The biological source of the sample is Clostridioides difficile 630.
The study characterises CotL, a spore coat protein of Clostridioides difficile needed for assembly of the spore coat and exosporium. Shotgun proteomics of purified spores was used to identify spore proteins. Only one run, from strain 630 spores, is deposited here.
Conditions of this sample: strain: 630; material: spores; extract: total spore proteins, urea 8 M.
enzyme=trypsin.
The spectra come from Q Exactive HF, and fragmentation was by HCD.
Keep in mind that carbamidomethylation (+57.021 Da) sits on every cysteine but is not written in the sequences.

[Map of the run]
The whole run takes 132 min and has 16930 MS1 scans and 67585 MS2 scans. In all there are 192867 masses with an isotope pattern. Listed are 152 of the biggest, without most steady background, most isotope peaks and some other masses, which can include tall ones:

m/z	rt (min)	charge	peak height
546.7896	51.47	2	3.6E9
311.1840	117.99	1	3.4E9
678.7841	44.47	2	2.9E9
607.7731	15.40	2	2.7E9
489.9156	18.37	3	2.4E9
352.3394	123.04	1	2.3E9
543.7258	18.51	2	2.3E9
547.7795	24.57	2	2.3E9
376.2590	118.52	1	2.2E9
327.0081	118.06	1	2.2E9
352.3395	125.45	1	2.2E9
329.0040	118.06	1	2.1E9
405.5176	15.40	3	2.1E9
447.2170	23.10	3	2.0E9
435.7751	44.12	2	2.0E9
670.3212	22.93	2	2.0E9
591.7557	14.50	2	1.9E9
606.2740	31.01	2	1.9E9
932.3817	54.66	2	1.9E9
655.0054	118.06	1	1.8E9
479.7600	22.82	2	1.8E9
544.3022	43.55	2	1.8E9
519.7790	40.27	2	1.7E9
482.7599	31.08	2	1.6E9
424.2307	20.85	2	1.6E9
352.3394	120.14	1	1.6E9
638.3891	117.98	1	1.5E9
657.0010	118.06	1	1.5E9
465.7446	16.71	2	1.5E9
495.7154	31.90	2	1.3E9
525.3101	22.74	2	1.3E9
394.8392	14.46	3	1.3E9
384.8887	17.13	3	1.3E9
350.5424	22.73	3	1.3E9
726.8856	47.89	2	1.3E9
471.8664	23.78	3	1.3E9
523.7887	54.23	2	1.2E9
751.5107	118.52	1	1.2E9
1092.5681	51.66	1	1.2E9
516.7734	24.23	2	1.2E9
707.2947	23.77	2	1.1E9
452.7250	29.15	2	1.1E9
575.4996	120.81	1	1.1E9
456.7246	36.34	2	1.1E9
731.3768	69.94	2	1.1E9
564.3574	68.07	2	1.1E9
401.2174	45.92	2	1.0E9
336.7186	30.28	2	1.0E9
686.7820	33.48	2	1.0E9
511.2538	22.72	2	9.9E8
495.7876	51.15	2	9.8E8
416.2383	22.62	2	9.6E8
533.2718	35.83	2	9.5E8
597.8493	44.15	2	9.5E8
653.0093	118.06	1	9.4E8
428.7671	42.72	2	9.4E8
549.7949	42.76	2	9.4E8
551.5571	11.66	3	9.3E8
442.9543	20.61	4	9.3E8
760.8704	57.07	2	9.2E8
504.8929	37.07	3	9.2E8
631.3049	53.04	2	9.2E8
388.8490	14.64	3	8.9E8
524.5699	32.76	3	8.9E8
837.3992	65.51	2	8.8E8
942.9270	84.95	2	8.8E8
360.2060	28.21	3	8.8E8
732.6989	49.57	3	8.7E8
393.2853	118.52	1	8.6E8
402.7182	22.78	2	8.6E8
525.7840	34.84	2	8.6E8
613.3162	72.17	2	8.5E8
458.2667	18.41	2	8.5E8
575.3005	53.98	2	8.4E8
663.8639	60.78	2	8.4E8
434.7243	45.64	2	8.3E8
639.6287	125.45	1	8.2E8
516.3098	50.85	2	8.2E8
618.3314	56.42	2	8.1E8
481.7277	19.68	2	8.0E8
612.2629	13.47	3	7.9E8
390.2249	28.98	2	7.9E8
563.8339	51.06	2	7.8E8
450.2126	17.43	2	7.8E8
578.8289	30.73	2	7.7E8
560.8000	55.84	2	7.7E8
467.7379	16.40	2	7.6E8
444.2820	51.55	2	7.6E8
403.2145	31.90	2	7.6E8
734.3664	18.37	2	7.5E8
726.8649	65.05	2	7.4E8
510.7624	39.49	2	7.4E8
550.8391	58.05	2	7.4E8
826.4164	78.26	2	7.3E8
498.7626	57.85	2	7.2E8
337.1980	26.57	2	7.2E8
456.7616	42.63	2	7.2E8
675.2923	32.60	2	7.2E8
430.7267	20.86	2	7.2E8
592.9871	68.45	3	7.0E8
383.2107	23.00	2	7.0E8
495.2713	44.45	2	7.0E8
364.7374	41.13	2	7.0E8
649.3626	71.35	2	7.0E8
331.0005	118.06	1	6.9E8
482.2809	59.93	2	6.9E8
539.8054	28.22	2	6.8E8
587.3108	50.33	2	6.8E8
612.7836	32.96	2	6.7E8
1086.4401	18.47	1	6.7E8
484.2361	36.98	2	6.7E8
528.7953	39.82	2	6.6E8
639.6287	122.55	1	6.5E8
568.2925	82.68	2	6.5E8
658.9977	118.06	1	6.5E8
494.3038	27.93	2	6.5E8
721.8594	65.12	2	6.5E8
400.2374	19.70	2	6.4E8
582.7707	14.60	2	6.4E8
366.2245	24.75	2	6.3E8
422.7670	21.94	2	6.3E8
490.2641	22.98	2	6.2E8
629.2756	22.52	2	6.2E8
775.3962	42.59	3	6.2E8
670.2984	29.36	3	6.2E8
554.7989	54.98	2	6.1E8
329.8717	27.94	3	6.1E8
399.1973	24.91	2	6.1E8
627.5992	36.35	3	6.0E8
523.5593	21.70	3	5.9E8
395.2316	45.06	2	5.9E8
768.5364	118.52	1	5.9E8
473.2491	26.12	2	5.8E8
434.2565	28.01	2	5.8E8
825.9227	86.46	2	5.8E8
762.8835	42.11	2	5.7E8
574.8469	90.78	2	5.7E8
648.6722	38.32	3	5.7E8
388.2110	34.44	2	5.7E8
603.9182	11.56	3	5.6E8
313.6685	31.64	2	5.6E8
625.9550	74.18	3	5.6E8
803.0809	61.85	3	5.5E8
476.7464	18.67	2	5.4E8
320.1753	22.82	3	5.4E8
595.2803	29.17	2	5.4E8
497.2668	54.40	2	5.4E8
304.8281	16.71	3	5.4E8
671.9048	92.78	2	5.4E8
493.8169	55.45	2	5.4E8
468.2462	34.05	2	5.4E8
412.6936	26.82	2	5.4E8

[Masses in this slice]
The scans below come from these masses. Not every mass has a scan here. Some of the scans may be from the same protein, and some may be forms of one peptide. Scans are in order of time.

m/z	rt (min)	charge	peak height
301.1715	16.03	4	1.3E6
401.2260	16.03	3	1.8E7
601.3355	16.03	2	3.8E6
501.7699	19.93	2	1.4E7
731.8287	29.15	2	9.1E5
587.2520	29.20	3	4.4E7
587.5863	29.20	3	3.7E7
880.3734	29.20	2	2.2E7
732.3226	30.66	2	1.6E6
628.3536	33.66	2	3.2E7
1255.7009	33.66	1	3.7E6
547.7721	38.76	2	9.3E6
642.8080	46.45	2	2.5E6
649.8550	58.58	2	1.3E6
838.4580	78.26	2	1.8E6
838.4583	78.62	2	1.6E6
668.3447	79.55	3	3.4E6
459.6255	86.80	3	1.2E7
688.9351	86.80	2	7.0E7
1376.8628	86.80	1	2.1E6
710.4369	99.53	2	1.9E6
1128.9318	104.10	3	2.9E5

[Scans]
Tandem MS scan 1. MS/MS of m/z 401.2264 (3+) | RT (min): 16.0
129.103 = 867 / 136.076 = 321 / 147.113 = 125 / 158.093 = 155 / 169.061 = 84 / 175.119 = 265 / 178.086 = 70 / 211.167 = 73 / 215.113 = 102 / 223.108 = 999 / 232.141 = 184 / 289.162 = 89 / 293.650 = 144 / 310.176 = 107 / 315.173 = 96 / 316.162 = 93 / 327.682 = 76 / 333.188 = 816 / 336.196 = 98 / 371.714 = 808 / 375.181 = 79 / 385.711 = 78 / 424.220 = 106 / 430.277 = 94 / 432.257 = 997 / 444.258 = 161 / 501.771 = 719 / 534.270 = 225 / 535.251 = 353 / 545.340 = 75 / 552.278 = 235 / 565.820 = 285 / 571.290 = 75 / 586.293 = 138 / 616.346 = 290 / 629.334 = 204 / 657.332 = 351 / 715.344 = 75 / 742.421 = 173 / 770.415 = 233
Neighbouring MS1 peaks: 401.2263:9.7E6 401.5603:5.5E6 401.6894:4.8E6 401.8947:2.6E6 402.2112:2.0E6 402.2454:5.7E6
Best candidate: AKDRDAIVTGR - 99%
From: Probable nitronate monooxygenase (fabK, Q18B39)
Peaks accounted for: 158.09 -> y1-NH3; 175.12 -> y1; 215.11 -> y2-NH3; 232.14 -> y2; 293.65 -> b5^2+; 316.16 -> y3-NH3; 333.19 -> y3; 385.71 -> b7^2+; 432.26 -> y4; 444.26 -> y8^2+; 501.77 -> y9^2+; 545.34 -> y5; 565.82 -> y10^2+; 586.29 -> b5; 629.33 -> a6; 657.33 -> b6; 742.42 -> a7; 770.42 -> b7

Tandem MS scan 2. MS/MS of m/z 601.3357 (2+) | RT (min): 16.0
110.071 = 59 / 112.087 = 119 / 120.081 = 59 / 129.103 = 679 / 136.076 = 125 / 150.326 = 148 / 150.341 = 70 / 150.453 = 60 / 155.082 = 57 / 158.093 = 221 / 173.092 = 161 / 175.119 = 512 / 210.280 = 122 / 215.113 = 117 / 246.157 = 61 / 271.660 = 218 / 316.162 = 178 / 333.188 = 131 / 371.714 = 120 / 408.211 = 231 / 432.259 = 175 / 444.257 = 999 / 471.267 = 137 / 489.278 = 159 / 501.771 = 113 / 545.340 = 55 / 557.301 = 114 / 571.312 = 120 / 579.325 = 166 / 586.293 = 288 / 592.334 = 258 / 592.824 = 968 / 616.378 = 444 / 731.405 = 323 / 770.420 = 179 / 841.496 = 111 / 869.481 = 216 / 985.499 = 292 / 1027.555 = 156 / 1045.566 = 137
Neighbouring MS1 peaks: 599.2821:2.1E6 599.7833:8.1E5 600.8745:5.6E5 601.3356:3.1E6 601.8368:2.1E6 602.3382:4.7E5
The same neutral mass as scan 1, at another charge and at about the same time. Recurring here: scan 1's b5, b7, y1, y3, y4, y5, y8^2+ and y9^2+.
Best candidate: AKDRDAIVTGR - 99%
From: Probable nitronate monooxygenase (fabK, Q18B39)
Peaks accounted for: 112.09 -> imm(R-NH3); 158.09 -> y1-NH3; 175.12 -> y1; 215.11 -> y2-NH3; 316.16 -> y3-NH3; 333.19 -> y3; 432.26 -> y4; 444.26 -> y8^2+; 471.27 -> b4; 501.77 -> y9^2+; 545.34 -> y5; 557.30 -> y10-NH3^2+; 586.29 -> b5; 592.33 -> prec-H2O^2+; 592.82 -> prec-NH3^2+; 616.38 -> y6; 731.41 -> y7; 770.42 -> b7; 869.48 -> b8; 985.50 -> y9-NH3; 1027.56 -> b10

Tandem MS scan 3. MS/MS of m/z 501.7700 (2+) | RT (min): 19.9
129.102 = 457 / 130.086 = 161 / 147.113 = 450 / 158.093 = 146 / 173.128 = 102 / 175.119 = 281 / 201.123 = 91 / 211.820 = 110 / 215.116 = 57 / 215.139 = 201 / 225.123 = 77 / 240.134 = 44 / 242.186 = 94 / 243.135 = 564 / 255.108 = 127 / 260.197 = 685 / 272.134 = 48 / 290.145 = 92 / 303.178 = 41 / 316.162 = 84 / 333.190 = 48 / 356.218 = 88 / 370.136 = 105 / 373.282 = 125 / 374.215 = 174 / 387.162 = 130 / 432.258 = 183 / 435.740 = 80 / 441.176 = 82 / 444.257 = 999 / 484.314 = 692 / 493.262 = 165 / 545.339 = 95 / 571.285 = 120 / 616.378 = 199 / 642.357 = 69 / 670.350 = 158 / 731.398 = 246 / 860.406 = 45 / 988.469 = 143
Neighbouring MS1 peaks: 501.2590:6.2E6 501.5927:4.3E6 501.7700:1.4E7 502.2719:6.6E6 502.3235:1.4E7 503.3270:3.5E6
Against scan 2, the neutral mass is about 199.13 Da lighter. The peaks in common include that scan's y1, y3, y4, y5, y6, y7 and y8^2+. Shifted by that mass: scan 2's b4 to 272.13 (b2 here), b5 to 387.16 (b3 here), b7 to 571.29 (b5 here), b8 to 670.35 (b6 here).
Best candidate: DRDAIVTGR - 99%
From: Probable nitronate monooxygenase (fabK, Q18B39)
Peaks accounted for: 158.09 -> y1-NH3; 173.13 -> int(VT-CO); 175.12 -> y1; 201.12 -> int(VT); 215.12 -> y2-NH3; 255.11 -> b2-NH3; 272.13 -> b2; 316.16 -> y3-NH3; 333.19 -> y3; 370.14 -> b3-NH3; 387.16 -> b3; 432.26 -> y4; 435.74 -> y8-NH3^2+; 441.18 -> b4-NH3; 444.26 -> y8^2+; 493.26 -> prec-NH3^2+; 545.34 -> y5; 571.29 -> b5; 616.38 -> y6; 642.36 -> a6; 670.35 -> b6; 731.40 -> y7

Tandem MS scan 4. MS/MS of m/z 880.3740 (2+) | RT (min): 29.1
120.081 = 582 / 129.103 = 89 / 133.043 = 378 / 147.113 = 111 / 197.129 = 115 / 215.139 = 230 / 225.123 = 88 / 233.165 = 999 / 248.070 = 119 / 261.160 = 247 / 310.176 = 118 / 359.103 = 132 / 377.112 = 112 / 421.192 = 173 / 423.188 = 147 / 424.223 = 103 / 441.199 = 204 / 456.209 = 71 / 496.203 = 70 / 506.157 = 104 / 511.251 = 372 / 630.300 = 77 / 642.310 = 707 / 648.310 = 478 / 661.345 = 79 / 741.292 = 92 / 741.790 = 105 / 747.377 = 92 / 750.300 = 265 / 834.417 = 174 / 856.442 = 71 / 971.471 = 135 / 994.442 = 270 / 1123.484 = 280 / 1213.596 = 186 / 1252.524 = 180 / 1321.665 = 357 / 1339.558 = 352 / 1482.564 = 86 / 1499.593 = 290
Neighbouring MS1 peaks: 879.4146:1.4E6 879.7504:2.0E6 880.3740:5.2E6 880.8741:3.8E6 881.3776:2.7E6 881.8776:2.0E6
Best candidate: FICSEECSVHSNYK - 99%
From: Probable nitronate monooxygenase (fabK, Q18B39)
Peaks accounted for: 120.08 -> imm(F); 129.10 -> y1-H2O; 133.04 -> imm(C(cam)); 147.11 -> y1; 233.17 -> a2; 248.07 -> int(CS); 261.16 -> b2; 310.18 -> y2; 359.10 -> int(CSE-H2O); 377.11 -> int(CSE); 421.19 -> b3; 424.22 -> y3; 506.16 -> int(CSEE); 511.25 -> y4; 630.30 -> y5-H2O; 648.31 -> y5; 741.29 -> y12-H2O^2+; 741.79 -> y12-NH3^2+; 747.38 -> y6; 750.30 -> y12^2+; 834.42 -> y7; 994.44 -> y8; 1123.48 -> y9; 1252.52 -> y10; 1339.56 -> y11; 1482.56 -> y12-NH3; 1499.59 -> y12

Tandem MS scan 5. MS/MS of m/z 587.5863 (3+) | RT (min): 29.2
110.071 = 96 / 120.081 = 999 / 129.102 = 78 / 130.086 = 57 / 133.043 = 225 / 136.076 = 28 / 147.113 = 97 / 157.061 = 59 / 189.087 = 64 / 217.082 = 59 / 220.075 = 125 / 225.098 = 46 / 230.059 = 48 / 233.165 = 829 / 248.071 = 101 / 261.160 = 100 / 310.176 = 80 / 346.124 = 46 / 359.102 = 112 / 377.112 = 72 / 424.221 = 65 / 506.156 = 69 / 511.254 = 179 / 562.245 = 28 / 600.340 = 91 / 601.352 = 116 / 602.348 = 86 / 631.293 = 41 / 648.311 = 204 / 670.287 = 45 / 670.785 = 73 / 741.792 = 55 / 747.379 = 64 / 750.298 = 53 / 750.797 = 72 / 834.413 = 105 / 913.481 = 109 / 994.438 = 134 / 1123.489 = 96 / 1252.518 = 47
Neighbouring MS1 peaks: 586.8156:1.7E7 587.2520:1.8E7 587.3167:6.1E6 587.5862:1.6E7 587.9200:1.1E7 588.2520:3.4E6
Best candidate: FICSEECSVHSNYK isolated at M+1 - 99%
From: Probable nitronate monooxygenase (fabK, Q18B39)
Peaks accounted for: 110.07 -> imm(H); 120.08 -> imm(F); 129.10 -> y1-H2O; 130.09 -> y1-NH3; 133.04 -> imm(C(cam)); 136.08 -> imm(Y); 147.11 -> y1; 189.09 -> int(SE-CO); 217.08 -> int(SE); 220.08 -> int(CS-CO); 225.10 -> int(HS); 230.06 -> int(CS-H2O); 233.17 -> a2; 248.07 -> int(CS); 261.16 -> b2; 310.18 -> y2; 346.12 -> int(SEE); 359.10 -> int(CSE-H2O); 377.11 -> int(CSE); 424.22 -> y3; 506.16 -> int(CSEE); 511.25 -> y4; 562.25 -> y9^2+; 648.31 -> y5; 670.29 -> y11^2+; 670.79 -> y11^2+ isotope; 741.79 -> y12-NH3^2+; 747.38 -> y6; 750.30 -> y12^2+; 750.80 -> y12^2+ isotope; 834.41 -> y7; 994.44 -> y8; 1123.49 -> y9; 1252.52 -> y10

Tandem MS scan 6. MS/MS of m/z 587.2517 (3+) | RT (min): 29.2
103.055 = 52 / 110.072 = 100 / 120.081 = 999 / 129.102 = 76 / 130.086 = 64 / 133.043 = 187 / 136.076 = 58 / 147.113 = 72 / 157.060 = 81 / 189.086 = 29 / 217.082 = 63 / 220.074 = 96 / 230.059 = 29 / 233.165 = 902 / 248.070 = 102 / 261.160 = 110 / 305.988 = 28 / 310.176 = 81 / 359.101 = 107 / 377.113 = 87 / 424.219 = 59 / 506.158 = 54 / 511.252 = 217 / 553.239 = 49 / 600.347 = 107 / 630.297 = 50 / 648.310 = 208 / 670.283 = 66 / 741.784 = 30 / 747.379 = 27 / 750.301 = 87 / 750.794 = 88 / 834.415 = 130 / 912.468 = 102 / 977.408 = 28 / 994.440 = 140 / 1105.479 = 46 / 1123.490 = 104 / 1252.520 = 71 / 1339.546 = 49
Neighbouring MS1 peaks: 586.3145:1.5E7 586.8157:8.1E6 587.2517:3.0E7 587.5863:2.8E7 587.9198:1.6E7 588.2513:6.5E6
Same neutral mass as scan 4, in a different charge state and at about the same time. The peaks in common include that scan's y5, y6, y7, y8, y9, y10, y11 and y12^2+.
Best candidate: FICSEECSVHSNYK - 99%
From: Probable nitronate monooxygenase (fabK, Q18B39)
Peaks accounted for: 110.07 -> imm(H); 120.08 -> imm(F); 129.10 -> y1-H2O; 130.09 -> y1-NH3; 133.04 -> imm(C(cam)); 136.08 -> imm(Y); 147.11 -> y1; 189.09 -> int(SE-CO); 217.08 -> int(SE); 220.07 -> int(CS-CO); 230.06 -> int(CS-H2O); 233.17 -> a2; 248.07 -> int(CS); 261.16 -> b2; 310.18 -> y2; 359.10 -> int(CSE-H2O); 377.11 -> int(CSE); 424.22 -> y3; 506.16 -> int(CSEE); 511.25 -> y4; 553.24 -> y9-H2O^2+; 630.30 -> y5-H2O; 648.31 -> y5; 670.28 -> y11^2+; 741.78 -> y12-NH3^2+; 747.38 -> y6; 750.30 -> y12^2+; 834.42 -> y7; 977.41 -> y8-NH3; 994.44 -> y8; 1105.48 -> y9-H2O; 1123.49 -> y9; 1252.52 -> y10; 1339.55 -> y11

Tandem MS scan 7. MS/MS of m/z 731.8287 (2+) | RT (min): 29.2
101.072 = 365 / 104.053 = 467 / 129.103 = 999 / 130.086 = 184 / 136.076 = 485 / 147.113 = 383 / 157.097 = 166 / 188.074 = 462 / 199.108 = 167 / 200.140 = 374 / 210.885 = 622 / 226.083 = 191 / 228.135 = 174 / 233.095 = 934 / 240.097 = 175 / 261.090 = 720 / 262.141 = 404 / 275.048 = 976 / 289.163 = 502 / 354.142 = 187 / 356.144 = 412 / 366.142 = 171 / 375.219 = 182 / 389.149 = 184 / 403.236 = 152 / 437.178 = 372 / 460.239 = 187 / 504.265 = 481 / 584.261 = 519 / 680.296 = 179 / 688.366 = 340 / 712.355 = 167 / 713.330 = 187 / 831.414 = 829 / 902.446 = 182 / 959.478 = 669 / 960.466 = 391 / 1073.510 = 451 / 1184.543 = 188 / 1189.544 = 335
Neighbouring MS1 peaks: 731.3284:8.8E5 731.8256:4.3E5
Best candidate: MEQNGATPEELDK isolated at M+1 - 99%
From: Probable nitronate monooxygenase (fabK, Q18B39)
Peaks accounted for: 101.07 -> imm(Q); 104.05 -> imm(M); 129.10 -> y1-H2O; 130.09 -> y1-NH3; 147.11 -> y1; 199.11 -> int(TP); 233.10 -> a2; 261.09 -> b2; 262.14 -> y2; 356.14 -> int(PEE); 375.22 -> y3; 389.15 -> b3; 504.27 -> y4; 584.26 -> int(PEELD); 712.36 -> y6-H2O; 713.33 -> y6-NH3; 831.41 -> y7; 902.45 -> y8; 959.48 -> y9; 1073.51 -> y10; 1184.54 -> y11-NH3

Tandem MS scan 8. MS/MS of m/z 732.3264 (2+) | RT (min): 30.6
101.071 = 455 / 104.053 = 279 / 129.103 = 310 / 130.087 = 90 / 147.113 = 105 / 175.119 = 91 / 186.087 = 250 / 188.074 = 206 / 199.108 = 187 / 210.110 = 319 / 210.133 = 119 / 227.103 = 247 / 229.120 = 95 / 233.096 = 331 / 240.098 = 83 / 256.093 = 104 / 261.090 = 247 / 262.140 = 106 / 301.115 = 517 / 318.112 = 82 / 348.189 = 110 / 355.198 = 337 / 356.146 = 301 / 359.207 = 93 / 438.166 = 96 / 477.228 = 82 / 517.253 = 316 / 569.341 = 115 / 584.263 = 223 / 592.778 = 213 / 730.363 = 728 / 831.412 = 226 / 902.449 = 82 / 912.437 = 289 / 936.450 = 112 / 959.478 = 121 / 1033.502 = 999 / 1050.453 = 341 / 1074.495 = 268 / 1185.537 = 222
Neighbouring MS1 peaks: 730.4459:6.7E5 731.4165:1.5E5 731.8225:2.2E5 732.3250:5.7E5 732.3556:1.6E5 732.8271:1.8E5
Best candidate: MEQN(deam)GATPEELDK isolated at M+1 - 90%
From: Probable nitronate monooxygenase (fabK, Q18B39)
Peaks accounted for: 101.07 -> imm(Q); 104.05 -> imm(M); 129.10 -> y1-H2O; 130.09 -> y1-NH3; 147.11 -> y1; 233.10 -> a2; 261.09 -> b2; 262.14 -> y2; 301.12 -> int(QN(deam)G); 356.15 -> int(PEE); 592.78 -> y11-H2O^2+; 730.36 -> y6; 831.41 -> y7; 902.45 -> y8; 959.48 -> y9; 1074.50 -> y10; 1185.54 -> y11-NH3

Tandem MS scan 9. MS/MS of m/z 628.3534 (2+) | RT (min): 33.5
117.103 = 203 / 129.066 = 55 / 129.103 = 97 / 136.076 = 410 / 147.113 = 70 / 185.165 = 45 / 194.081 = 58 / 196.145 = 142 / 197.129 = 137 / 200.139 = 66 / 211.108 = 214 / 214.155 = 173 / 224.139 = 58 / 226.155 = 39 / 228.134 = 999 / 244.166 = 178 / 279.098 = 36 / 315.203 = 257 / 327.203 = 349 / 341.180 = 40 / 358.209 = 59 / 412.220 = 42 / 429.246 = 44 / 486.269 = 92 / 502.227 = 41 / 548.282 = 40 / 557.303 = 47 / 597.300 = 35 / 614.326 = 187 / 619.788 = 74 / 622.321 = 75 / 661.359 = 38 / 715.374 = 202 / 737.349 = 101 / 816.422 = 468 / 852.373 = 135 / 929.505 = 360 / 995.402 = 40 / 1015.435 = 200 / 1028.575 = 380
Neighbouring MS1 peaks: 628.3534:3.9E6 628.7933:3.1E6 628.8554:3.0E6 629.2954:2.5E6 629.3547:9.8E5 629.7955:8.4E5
Best candidate: VQVITTGAGNPAK - 99%
From: Probable nitronate monooxygenase (fabK, Q18B39)
Peaks accounted for: 129.07 -> int(GA); 129.10 -> y1-H2O; 147.11 -> y1; 200.14 -> a2; 211.11 -> b2-NH3; 228.13 -> b2; 315.20 -> y3; 327.20 -> b3; 412.22 -> y4-NH3; 429.25 -> y4; 486.27 -> y5; 557.30 -> y6; 597.30 -> y7-NH3; 614.33 -> y7; 715.37 -> y8; 816.42 -> y9; 929.51 -> y10; 1028.58 -> y11
Likely co-fragmented peptide: QIYDDTYNPK (2+), giving 244.17 -> y2; 358.21 -> y3; 622.32 -> y5; 737.35 -> y6; 852.37 -> y7; 1015.44 -> y8

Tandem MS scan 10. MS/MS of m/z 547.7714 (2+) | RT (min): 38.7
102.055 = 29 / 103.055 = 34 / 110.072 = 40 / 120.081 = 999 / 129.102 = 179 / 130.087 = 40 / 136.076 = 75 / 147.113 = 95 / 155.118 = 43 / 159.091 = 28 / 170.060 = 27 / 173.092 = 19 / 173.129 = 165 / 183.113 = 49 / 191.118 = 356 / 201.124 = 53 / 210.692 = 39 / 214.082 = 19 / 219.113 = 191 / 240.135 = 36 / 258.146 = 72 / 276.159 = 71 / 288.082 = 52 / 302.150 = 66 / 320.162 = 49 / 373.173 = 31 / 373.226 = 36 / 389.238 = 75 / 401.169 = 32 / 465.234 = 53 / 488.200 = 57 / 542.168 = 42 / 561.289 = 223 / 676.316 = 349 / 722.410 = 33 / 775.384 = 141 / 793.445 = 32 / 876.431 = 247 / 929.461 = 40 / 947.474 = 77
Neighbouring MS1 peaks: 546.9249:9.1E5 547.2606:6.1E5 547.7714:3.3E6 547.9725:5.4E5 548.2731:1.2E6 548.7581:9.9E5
Best candidate: FATVDGDIEK - 99%
From: Probable nitronate monooxygenase (fabK, Q18B39)
Peaks accounted for: 102.06 -> imm(E); 120.08 -> imm(F); 129.10 -> y1-H2O; 130.09 -> y1-NH3; 147.11 -> y1; 173.09 -> int(AT); 173.13 -> int(TV-CO); 183.11 -> int(TV-H2O); 191.12 -> a2; 201.12 -> int(TV); 219.11 -> b2; 258.15 -> y2-H2O; 276.16 -> y2; 288.08 -> int(DGD); 302.15 -> b3-H2O; 320.16 -> b3; 373.17 -> int(TVDG); 389.24 -> y3; 401.17 -> int(DGDI); 465.23 -> y9-H2O^2+; 561.29 -> y5; 676.32 -> y6; 775.38 -> y7; 876.43 -> y8; 929.46 -> y9-H2O; 947.47 -> y9

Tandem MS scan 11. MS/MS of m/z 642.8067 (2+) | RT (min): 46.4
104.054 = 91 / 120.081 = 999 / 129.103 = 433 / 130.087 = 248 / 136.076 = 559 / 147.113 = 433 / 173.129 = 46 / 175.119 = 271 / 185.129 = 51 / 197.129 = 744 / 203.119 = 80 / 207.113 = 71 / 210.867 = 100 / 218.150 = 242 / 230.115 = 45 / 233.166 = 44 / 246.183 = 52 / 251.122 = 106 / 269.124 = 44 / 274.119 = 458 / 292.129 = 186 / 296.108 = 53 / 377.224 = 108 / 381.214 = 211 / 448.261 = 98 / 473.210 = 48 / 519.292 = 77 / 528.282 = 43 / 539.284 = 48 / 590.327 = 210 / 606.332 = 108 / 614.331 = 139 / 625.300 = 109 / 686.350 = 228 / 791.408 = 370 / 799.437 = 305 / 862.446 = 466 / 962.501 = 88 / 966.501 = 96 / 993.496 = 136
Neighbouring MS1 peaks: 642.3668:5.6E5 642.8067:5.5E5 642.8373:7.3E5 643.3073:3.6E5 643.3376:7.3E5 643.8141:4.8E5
Best candidate: GSFMAGQSAAMVK - 99%
From: Probable nitronate monooxygenase (fabK, Q18B39)
Peaks accounted for: 104.05 -> imm(M); 120.08 -> imm(F); 129.10 -> y1-H2O; 130.09 -> y1-NH3; 147.11 -> y1; 230.12 -> int(SAA); 246.18 -> y2; 274.12 -> b3-H2O; 292.13 -> b3; 377.22 -> y3; 448.26 -> y4; 519.29 -> y5; 606.33 -> y6; 791.41 -> y8; 862.45 -> y9; 993.50 -> y10

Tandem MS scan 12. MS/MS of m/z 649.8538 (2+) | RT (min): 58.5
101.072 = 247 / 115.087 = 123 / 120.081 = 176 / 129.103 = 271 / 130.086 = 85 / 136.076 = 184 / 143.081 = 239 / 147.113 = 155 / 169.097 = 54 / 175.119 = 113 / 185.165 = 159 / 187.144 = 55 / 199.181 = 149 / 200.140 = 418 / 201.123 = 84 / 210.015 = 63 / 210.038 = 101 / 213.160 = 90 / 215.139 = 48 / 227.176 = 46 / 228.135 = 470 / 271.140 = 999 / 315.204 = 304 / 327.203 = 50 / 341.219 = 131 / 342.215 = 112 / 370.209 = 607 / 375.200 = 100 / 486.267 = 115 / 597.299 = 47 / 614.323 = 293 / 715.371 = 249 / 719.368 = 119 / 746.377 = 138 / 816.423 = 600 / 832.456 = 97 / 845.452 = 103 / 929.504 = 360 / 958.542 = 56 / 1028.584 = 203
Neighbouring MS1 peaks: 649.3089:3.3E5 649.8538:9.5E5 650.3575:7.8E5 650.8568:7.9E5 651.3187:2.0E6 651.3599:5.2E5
Compared with scan 9, this peptide measures about 43.00 Da heavier. Recurring here: scan 9's y1, y3, y5, y7, y8, y9, y10 and y11. Moved by the same mass: scan 9's b2 to 271.14, b3 to 370.21.
Best candidate: (carb)-VQVITTGAGNPAK - 90%
From: Probable nitronate monooxygenase (fabK, Q18B39)
Peaks accounted for: 101.07 -> imm(Q); 115.09 -> a1; 129.10 -> y1-H2O; 130.09 -> y1-NH3; 143.08 -> b1; 147.11 -> y1; 169.10 -> int(PA); 185.17 -> int(VI-CO); 187.14 -> int(IT-CO); 200.14 -> y2-H2O; 201.12 -> y2-NH3; 213.16 -> int(VI); 215.14 -> int(IT); 228.14 -> int(QV); 271.14 -> b2; 315.20 -> y3; 341.22 -> int(QVI); 342.22 -> a3; 370.21 -> b3; 486.27 -> y5; 597.30 -> y7-NH3; 614.32 -> y7; 715.37 -> y8; 816.42 -> y9; 929.50 -> y10; 1028.58 -> y11

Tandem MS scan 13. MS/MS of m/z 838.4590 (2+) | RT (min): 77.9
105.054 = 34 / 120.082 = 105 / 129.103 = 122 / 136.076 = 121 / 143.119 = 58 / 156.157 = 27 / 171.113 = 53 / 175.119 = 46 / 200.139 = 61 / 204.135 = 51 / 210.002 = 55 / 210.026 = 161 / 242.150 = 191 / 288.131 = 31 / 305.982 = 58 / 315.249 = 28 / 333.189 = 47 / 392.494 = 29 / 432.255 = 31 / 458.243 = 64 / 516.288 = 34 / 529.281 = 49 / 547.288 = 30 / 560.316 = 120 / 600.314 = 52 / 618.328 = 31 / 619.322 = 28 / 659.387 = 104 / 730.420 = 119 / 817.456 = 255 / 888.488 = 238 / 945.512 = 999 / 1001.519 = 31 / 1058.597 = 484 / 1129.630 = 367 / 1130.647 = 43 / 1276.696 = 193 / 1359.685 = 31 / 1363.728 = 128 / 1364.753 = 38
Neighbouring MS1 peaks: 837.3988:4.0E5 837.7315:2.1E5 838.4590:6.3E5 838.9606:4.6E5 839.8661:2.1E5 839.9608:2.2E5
Best candidate: GIAASFALGASAVQVGTR - 99%
From: Probable nitronate monooxygenase (fabK, Q18B39)
Peaks accounted for: 120.08 -> imm(F); 143.12 -> a2; 171.11 -> b2; 175.12 -> y1; 242.15 -> b3; 333.19 -> y3; 432.26 -> y4; 529.28 -> b6-H2O; 547.29 -> b6; 560.32 -> y5; 600.31 -> b7-H2O; 618.33 -> b7; 659.39 -> y6; 730.42 -> y7; 817.46 -> y8; 888.49 -> y9; 945.51 -> y10; 1058.60 -> y11; 1129.63 -> y12; 1276.70 -> y13; 1363.73 -> y14

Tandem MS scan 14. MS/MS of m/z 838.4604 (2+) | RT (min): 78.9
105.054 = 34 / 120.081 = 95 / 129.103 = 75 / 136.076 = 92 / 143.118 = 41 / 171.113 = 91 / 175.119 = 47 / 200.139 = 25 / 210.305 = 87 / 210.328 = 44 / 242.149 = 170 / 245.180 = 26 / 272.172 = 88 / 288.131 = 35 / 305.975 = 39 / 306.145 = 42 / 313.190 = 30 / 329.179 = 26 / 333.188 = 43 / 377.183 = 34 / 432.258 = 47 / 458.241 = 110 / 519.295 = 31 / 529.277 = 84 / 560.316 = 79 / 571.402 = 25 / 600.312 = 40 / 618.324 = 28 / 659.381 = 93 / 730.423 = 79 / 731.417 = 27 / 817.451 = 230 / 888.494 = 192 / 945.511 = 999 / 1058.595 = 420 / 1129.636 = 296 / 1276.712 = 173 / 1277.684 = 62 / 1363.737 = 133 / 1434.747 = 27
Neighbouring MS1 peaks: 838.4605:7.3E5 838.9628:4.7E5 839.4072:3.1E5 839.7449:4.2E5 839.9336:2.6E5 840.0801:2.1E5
The same precursor as scan 13. Recurring here: scan 13's y7, y8, y9, y10, y11, y12, y13 and y14.
Best candidate: GIAASFALGASAVQVGTR - 99%
From: Probable nitronate monooxygenase (fabK, Q18B39)
Peaks accounted for: 120.08 -> imm(F); 143.12 -> a2; 171.11 -> b2; 175.12 -> y1; 242.15 -> b3; 306.15 -> int(ASF); 313.19 -> b4; 333.19 -> y3; 377.18 -> int(AASF); 432.26 -> y4; 529.28 -> b6-H2O; 560.32 -> y5; 600.31 -> b7-H2O; 618.32 -> b7; 659.38 -> y6; 730.42 -> y7; 731.42 -> b8; 817.45 -> y8; 888.49 -> y9; 945.51 -> y10; 1058.60 -> y11; 1129.64 -> y12; 1276.71 -> y13; 1363.74 -> y14

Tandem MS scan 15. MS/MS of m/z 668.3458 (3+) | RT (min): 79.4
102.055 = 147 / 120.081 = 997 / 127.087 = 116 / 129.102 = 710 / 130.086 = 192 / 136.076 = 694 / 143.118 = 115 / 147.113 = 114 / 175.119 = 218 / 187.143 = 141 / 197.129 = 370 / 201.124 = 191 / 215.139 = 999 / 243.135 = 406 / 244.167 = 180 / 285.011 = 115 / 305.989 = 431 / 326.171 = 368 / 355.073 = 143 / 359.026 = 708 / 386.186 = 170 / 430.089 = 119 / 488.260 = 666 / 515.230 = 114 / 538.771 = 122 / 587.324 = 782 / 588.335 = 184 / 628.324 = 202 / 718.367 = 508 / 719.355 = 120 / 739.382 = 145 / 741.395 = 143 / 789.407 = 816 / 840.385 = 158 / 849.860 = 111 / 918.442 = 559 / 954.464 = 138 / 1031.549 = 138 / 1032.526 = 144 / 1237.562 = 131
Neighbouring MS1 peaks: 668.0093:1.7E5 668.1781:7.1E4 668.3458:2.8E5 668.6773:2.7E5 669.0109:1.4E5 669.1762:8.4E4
Best candidate: EITPCKEIIEAMVNQAR isolated at M+1 - 99%
From: Probable nitronate monooxygenase (fabK, Q18B39)
Peaks accounted for: 102.06 -> a1; 175.12 -> y1; 215.14 -> a2; 243.14 -> b2; 326.17 -> b3-H2O; 386.19 -> int(PCK); 488.26 -> y4; 515.23 -> int(PCKE); 587.32 -> y5; 628.32 -> y11-H2O^2+; 718.37 -> y6; 741.40 -> int(PCKEII); 789.41 -> y7; 840.39 -> b7-H2O; 918.44 -> y8; 954.46 -> b8-NH3; 1031.55 -> y9

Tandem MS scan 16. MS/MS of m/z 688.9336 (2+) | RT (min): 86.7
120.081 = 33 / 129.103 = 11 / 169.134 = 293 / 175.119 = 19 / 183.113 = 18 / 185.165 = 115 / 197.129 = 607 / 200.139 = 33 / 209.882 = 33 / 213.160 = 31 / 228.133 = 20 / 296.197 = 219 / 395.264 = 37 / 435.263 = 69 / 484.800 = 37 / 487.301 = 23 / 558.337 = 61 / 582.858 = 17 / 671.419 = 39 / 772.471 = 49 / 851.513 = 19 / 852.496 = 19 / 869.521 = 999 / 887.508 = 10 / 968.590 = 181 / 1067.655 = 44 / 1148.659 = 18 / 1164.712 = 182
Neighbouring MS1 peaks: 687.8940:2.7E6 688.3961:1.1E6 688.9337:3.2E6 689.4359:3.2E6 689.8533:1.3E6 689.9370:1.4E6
Best candidate: VIPVVPTIALAQR - 99%
From: Probable nitronate monooxygenase (fabK, Q18B39)
Peaks accounted for: 169.13 -> int(PV-CO); 175.12 -> y1; 185.17 -> a2; 197.13 -> int(PV); 213.16 -> b2; 296.20 -> int(PVV); 435.26 -> y8^2+; 484.80 -> y9^2+; 487.30 -> y4; 558.34 -> y5; 582.86 -> y11^2+; 671.42 -> y6; 772.47 -> y7; 851.51 -> y8-H2O; 852.50 -> y8-NH3; 869.52 -> y8; 968.59 -> y9; 1067.66 -> y10; 1164.71 -> y11

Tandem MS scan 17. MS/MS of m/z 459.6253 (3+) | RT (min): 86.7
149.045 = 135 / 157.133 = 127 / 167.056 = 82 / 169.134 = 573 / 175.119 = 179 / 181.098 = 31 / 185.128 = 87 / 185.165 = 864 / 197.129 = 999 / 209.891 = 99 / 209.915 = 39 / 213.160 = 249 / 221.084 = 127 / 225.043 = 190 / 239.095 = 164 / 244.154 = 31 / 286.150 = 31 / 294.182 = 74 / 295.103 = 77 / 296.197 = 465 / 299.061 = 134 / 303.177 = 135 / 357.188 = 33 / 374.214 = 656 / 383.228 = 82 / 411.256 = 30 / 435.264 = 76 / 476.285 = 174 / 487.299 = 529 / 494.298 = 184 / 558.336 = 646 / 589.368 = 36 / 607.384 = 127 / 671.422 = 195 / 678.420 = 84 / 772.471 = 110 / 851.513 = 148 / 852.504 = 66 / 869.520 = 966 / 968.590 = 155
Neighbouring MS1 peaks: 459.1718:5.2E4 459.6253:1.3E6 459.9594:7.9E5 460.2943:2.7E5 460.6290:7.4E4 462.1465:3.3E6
The same neutral mass as scan 16, at another charge and at about the same time. Shared peaks include that scan's y1, y4, y5, y6, y7, y8, y8^2+ and y9.
Best candidate: VIPVVPTIALAQR - 99%
From: Probable nitronate monooxygenase (fabK, Q18B39)
Peaks accounted for: 157.13 -> int(IA-CO); 169.13 -> int(PV-CO); 175.12 -> y1; 185.13 -> int(IA); 185.17 -> a2; 197.13 -> int(PV); 213.16 -> b2; 244.15 -> y4^2+; 286.15 -> y2-NH3; 296.20 -> int(PVV); 303.18 -> y2; 357.19 -> y3-NH3; 374.21 -> y3; 383.23 -> int(PTIA); 435.26 -> y8^2+; 476.29 -> y9-NH3^2+; 487.30 -> y4; 494.30 -> int(PVVPT); 558.34 -> y5; 607.38 -> int(PVVPTI); 671.42 -> y6; 772.47 -> y7; 851.51 -> y8-H2O; 869.52 -> y8; 968.59 -> y9

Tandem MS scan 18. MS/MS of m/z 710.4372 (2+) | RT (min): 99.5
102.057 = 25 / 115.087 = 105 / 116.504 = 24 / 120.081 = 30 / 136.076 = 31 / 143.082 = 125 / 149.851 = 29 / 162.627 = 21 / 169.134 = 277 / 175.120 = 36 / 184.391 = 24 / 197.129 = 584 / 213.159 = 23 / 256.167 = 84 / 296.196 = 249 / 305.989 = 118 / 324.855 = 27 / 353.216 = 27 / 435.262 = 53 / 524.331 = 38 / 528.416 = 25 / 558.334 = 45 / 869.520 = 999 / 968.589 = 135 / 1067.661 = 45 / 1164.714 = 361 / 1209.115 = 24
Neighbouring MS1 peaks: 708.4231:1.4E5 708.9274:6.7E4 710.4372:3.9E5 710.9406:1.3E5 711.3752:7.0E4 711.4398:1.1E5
Compared with scan 17, the neutral mass is about 43.01 Da heavier. Recurring here: that scan's y1, y5, y8, y8^2+ and y9. Shifted by that mass: scan 17's b2 to 256.17.
Best candidate: (carb)-VIPVVPTIALAQR - 85%
From: Probable nitronate monooxygenase (fabK, Q18B39)
Peaks accounted for: 115.09 -> a1; 143.08 -> b1; 169.13 -> int(PV-CO); 175.12 -> y1; 197.13 -> int(PV); 256.17 -> b2; 296.20 -> int(PVV); 353.22 -> b3; 435.26 -> y8^2+; 558.33 -> y5; 869.52 -> y8; 968.59 -> y9; 1067.66 -> y10; 1164.71 -> y11

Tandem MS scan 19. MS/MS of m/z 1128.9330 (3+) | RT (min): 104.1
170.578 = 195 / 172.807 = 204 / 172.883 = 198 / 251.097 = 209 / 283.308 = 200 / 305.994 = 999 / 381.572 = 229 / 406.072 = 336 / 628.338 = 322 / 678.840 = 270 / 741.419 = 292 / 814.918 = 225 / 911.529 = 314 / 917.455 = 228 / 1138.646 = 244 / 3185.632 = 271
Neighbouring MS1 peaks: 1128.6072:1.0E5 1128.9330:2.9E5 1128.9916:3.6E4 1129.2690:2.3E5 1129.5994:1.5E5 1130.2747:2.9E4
Best candidate: YPVIQGGMAWVATASLASAVSNAGGLGIIAAGNAPK isolated at M+1 - 60%
From: Probable nitronate monooxygenase (fabK, Q18B39), if the peptide is right
Peaks accounted for: 628.34 -> y7; 741.42 -> y8; 911.53 -> y10; 917.46 -> b9; 1138.65 -> y13

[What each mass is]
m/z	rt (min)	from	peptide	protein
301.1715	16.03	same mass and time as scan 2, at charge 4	AKDRDAIVTGR	fabK
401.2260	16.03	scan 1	AKDRDAIVTGR	fabK
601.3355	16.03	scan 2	AKDRDAIVTGR	fabK
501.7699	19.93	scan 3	DRDAIVTGR	fabK
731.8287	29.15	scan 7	MEQNGATPEELDK isolated at M+1	fabK
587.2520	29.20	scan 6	FICSEECSVHSNYK	fabK
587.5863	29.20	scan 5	FICSEECSVHSNYK isolated at M+1	fabK
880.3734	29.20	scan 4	FICSEECSVHSNYK	fabK
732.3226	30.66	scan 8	MEQN(deam)GATPEELDK isolated at M+1	fabK
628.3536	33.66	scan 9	VQVITTGAGNPAK	fabK
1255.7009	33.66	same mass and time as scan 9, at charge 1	VQVITTGAGNPAK	fabK
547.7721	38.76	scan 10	FATVDGDIEK	fabK
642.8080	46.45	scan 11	GSFMAGQSAAMVK	fabK
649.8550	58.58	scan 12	(carb)-VQVITTGAGNPAK	fabK
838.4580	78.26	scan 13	GIAASFALGASAVQVGTR	fabK
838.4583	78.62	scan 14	GIAASFALGASAVQVGTR	fabK
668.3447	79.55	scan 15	EITPCKEIIEAMVNQAR isolated at M+1	fabK
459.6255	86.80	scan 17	VIPVVPTIALAQR	fabK
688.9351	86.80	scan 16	VIPVVPTIALAQR	fabK
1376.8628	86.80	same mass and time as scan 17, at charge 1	VIPVVPTIALAQR	fabK
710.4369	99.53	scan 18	(carb)-VIPVVPTIALAQR	fabK
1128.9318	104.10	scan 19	YPVIQGGMAWVATASLASAVSNAGGLGIIAAGNAPK isolated at M+1 (uncertain)	fabK, if the peptide is right

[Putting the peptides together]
- Scans 1, 2, 3, 4, 5, 6, 7, 8, 9, 10, 11, 12, 13, 14, 15, 16, 17 and 18: 10 peptides of Probable nitronate monooxygenase (fabK, Q18B39). These scans cover residues 88-100, 112-124, 175-206, 212-222, 242-254 and 262-301 of its 309 residues. Scan 19 may belong here too.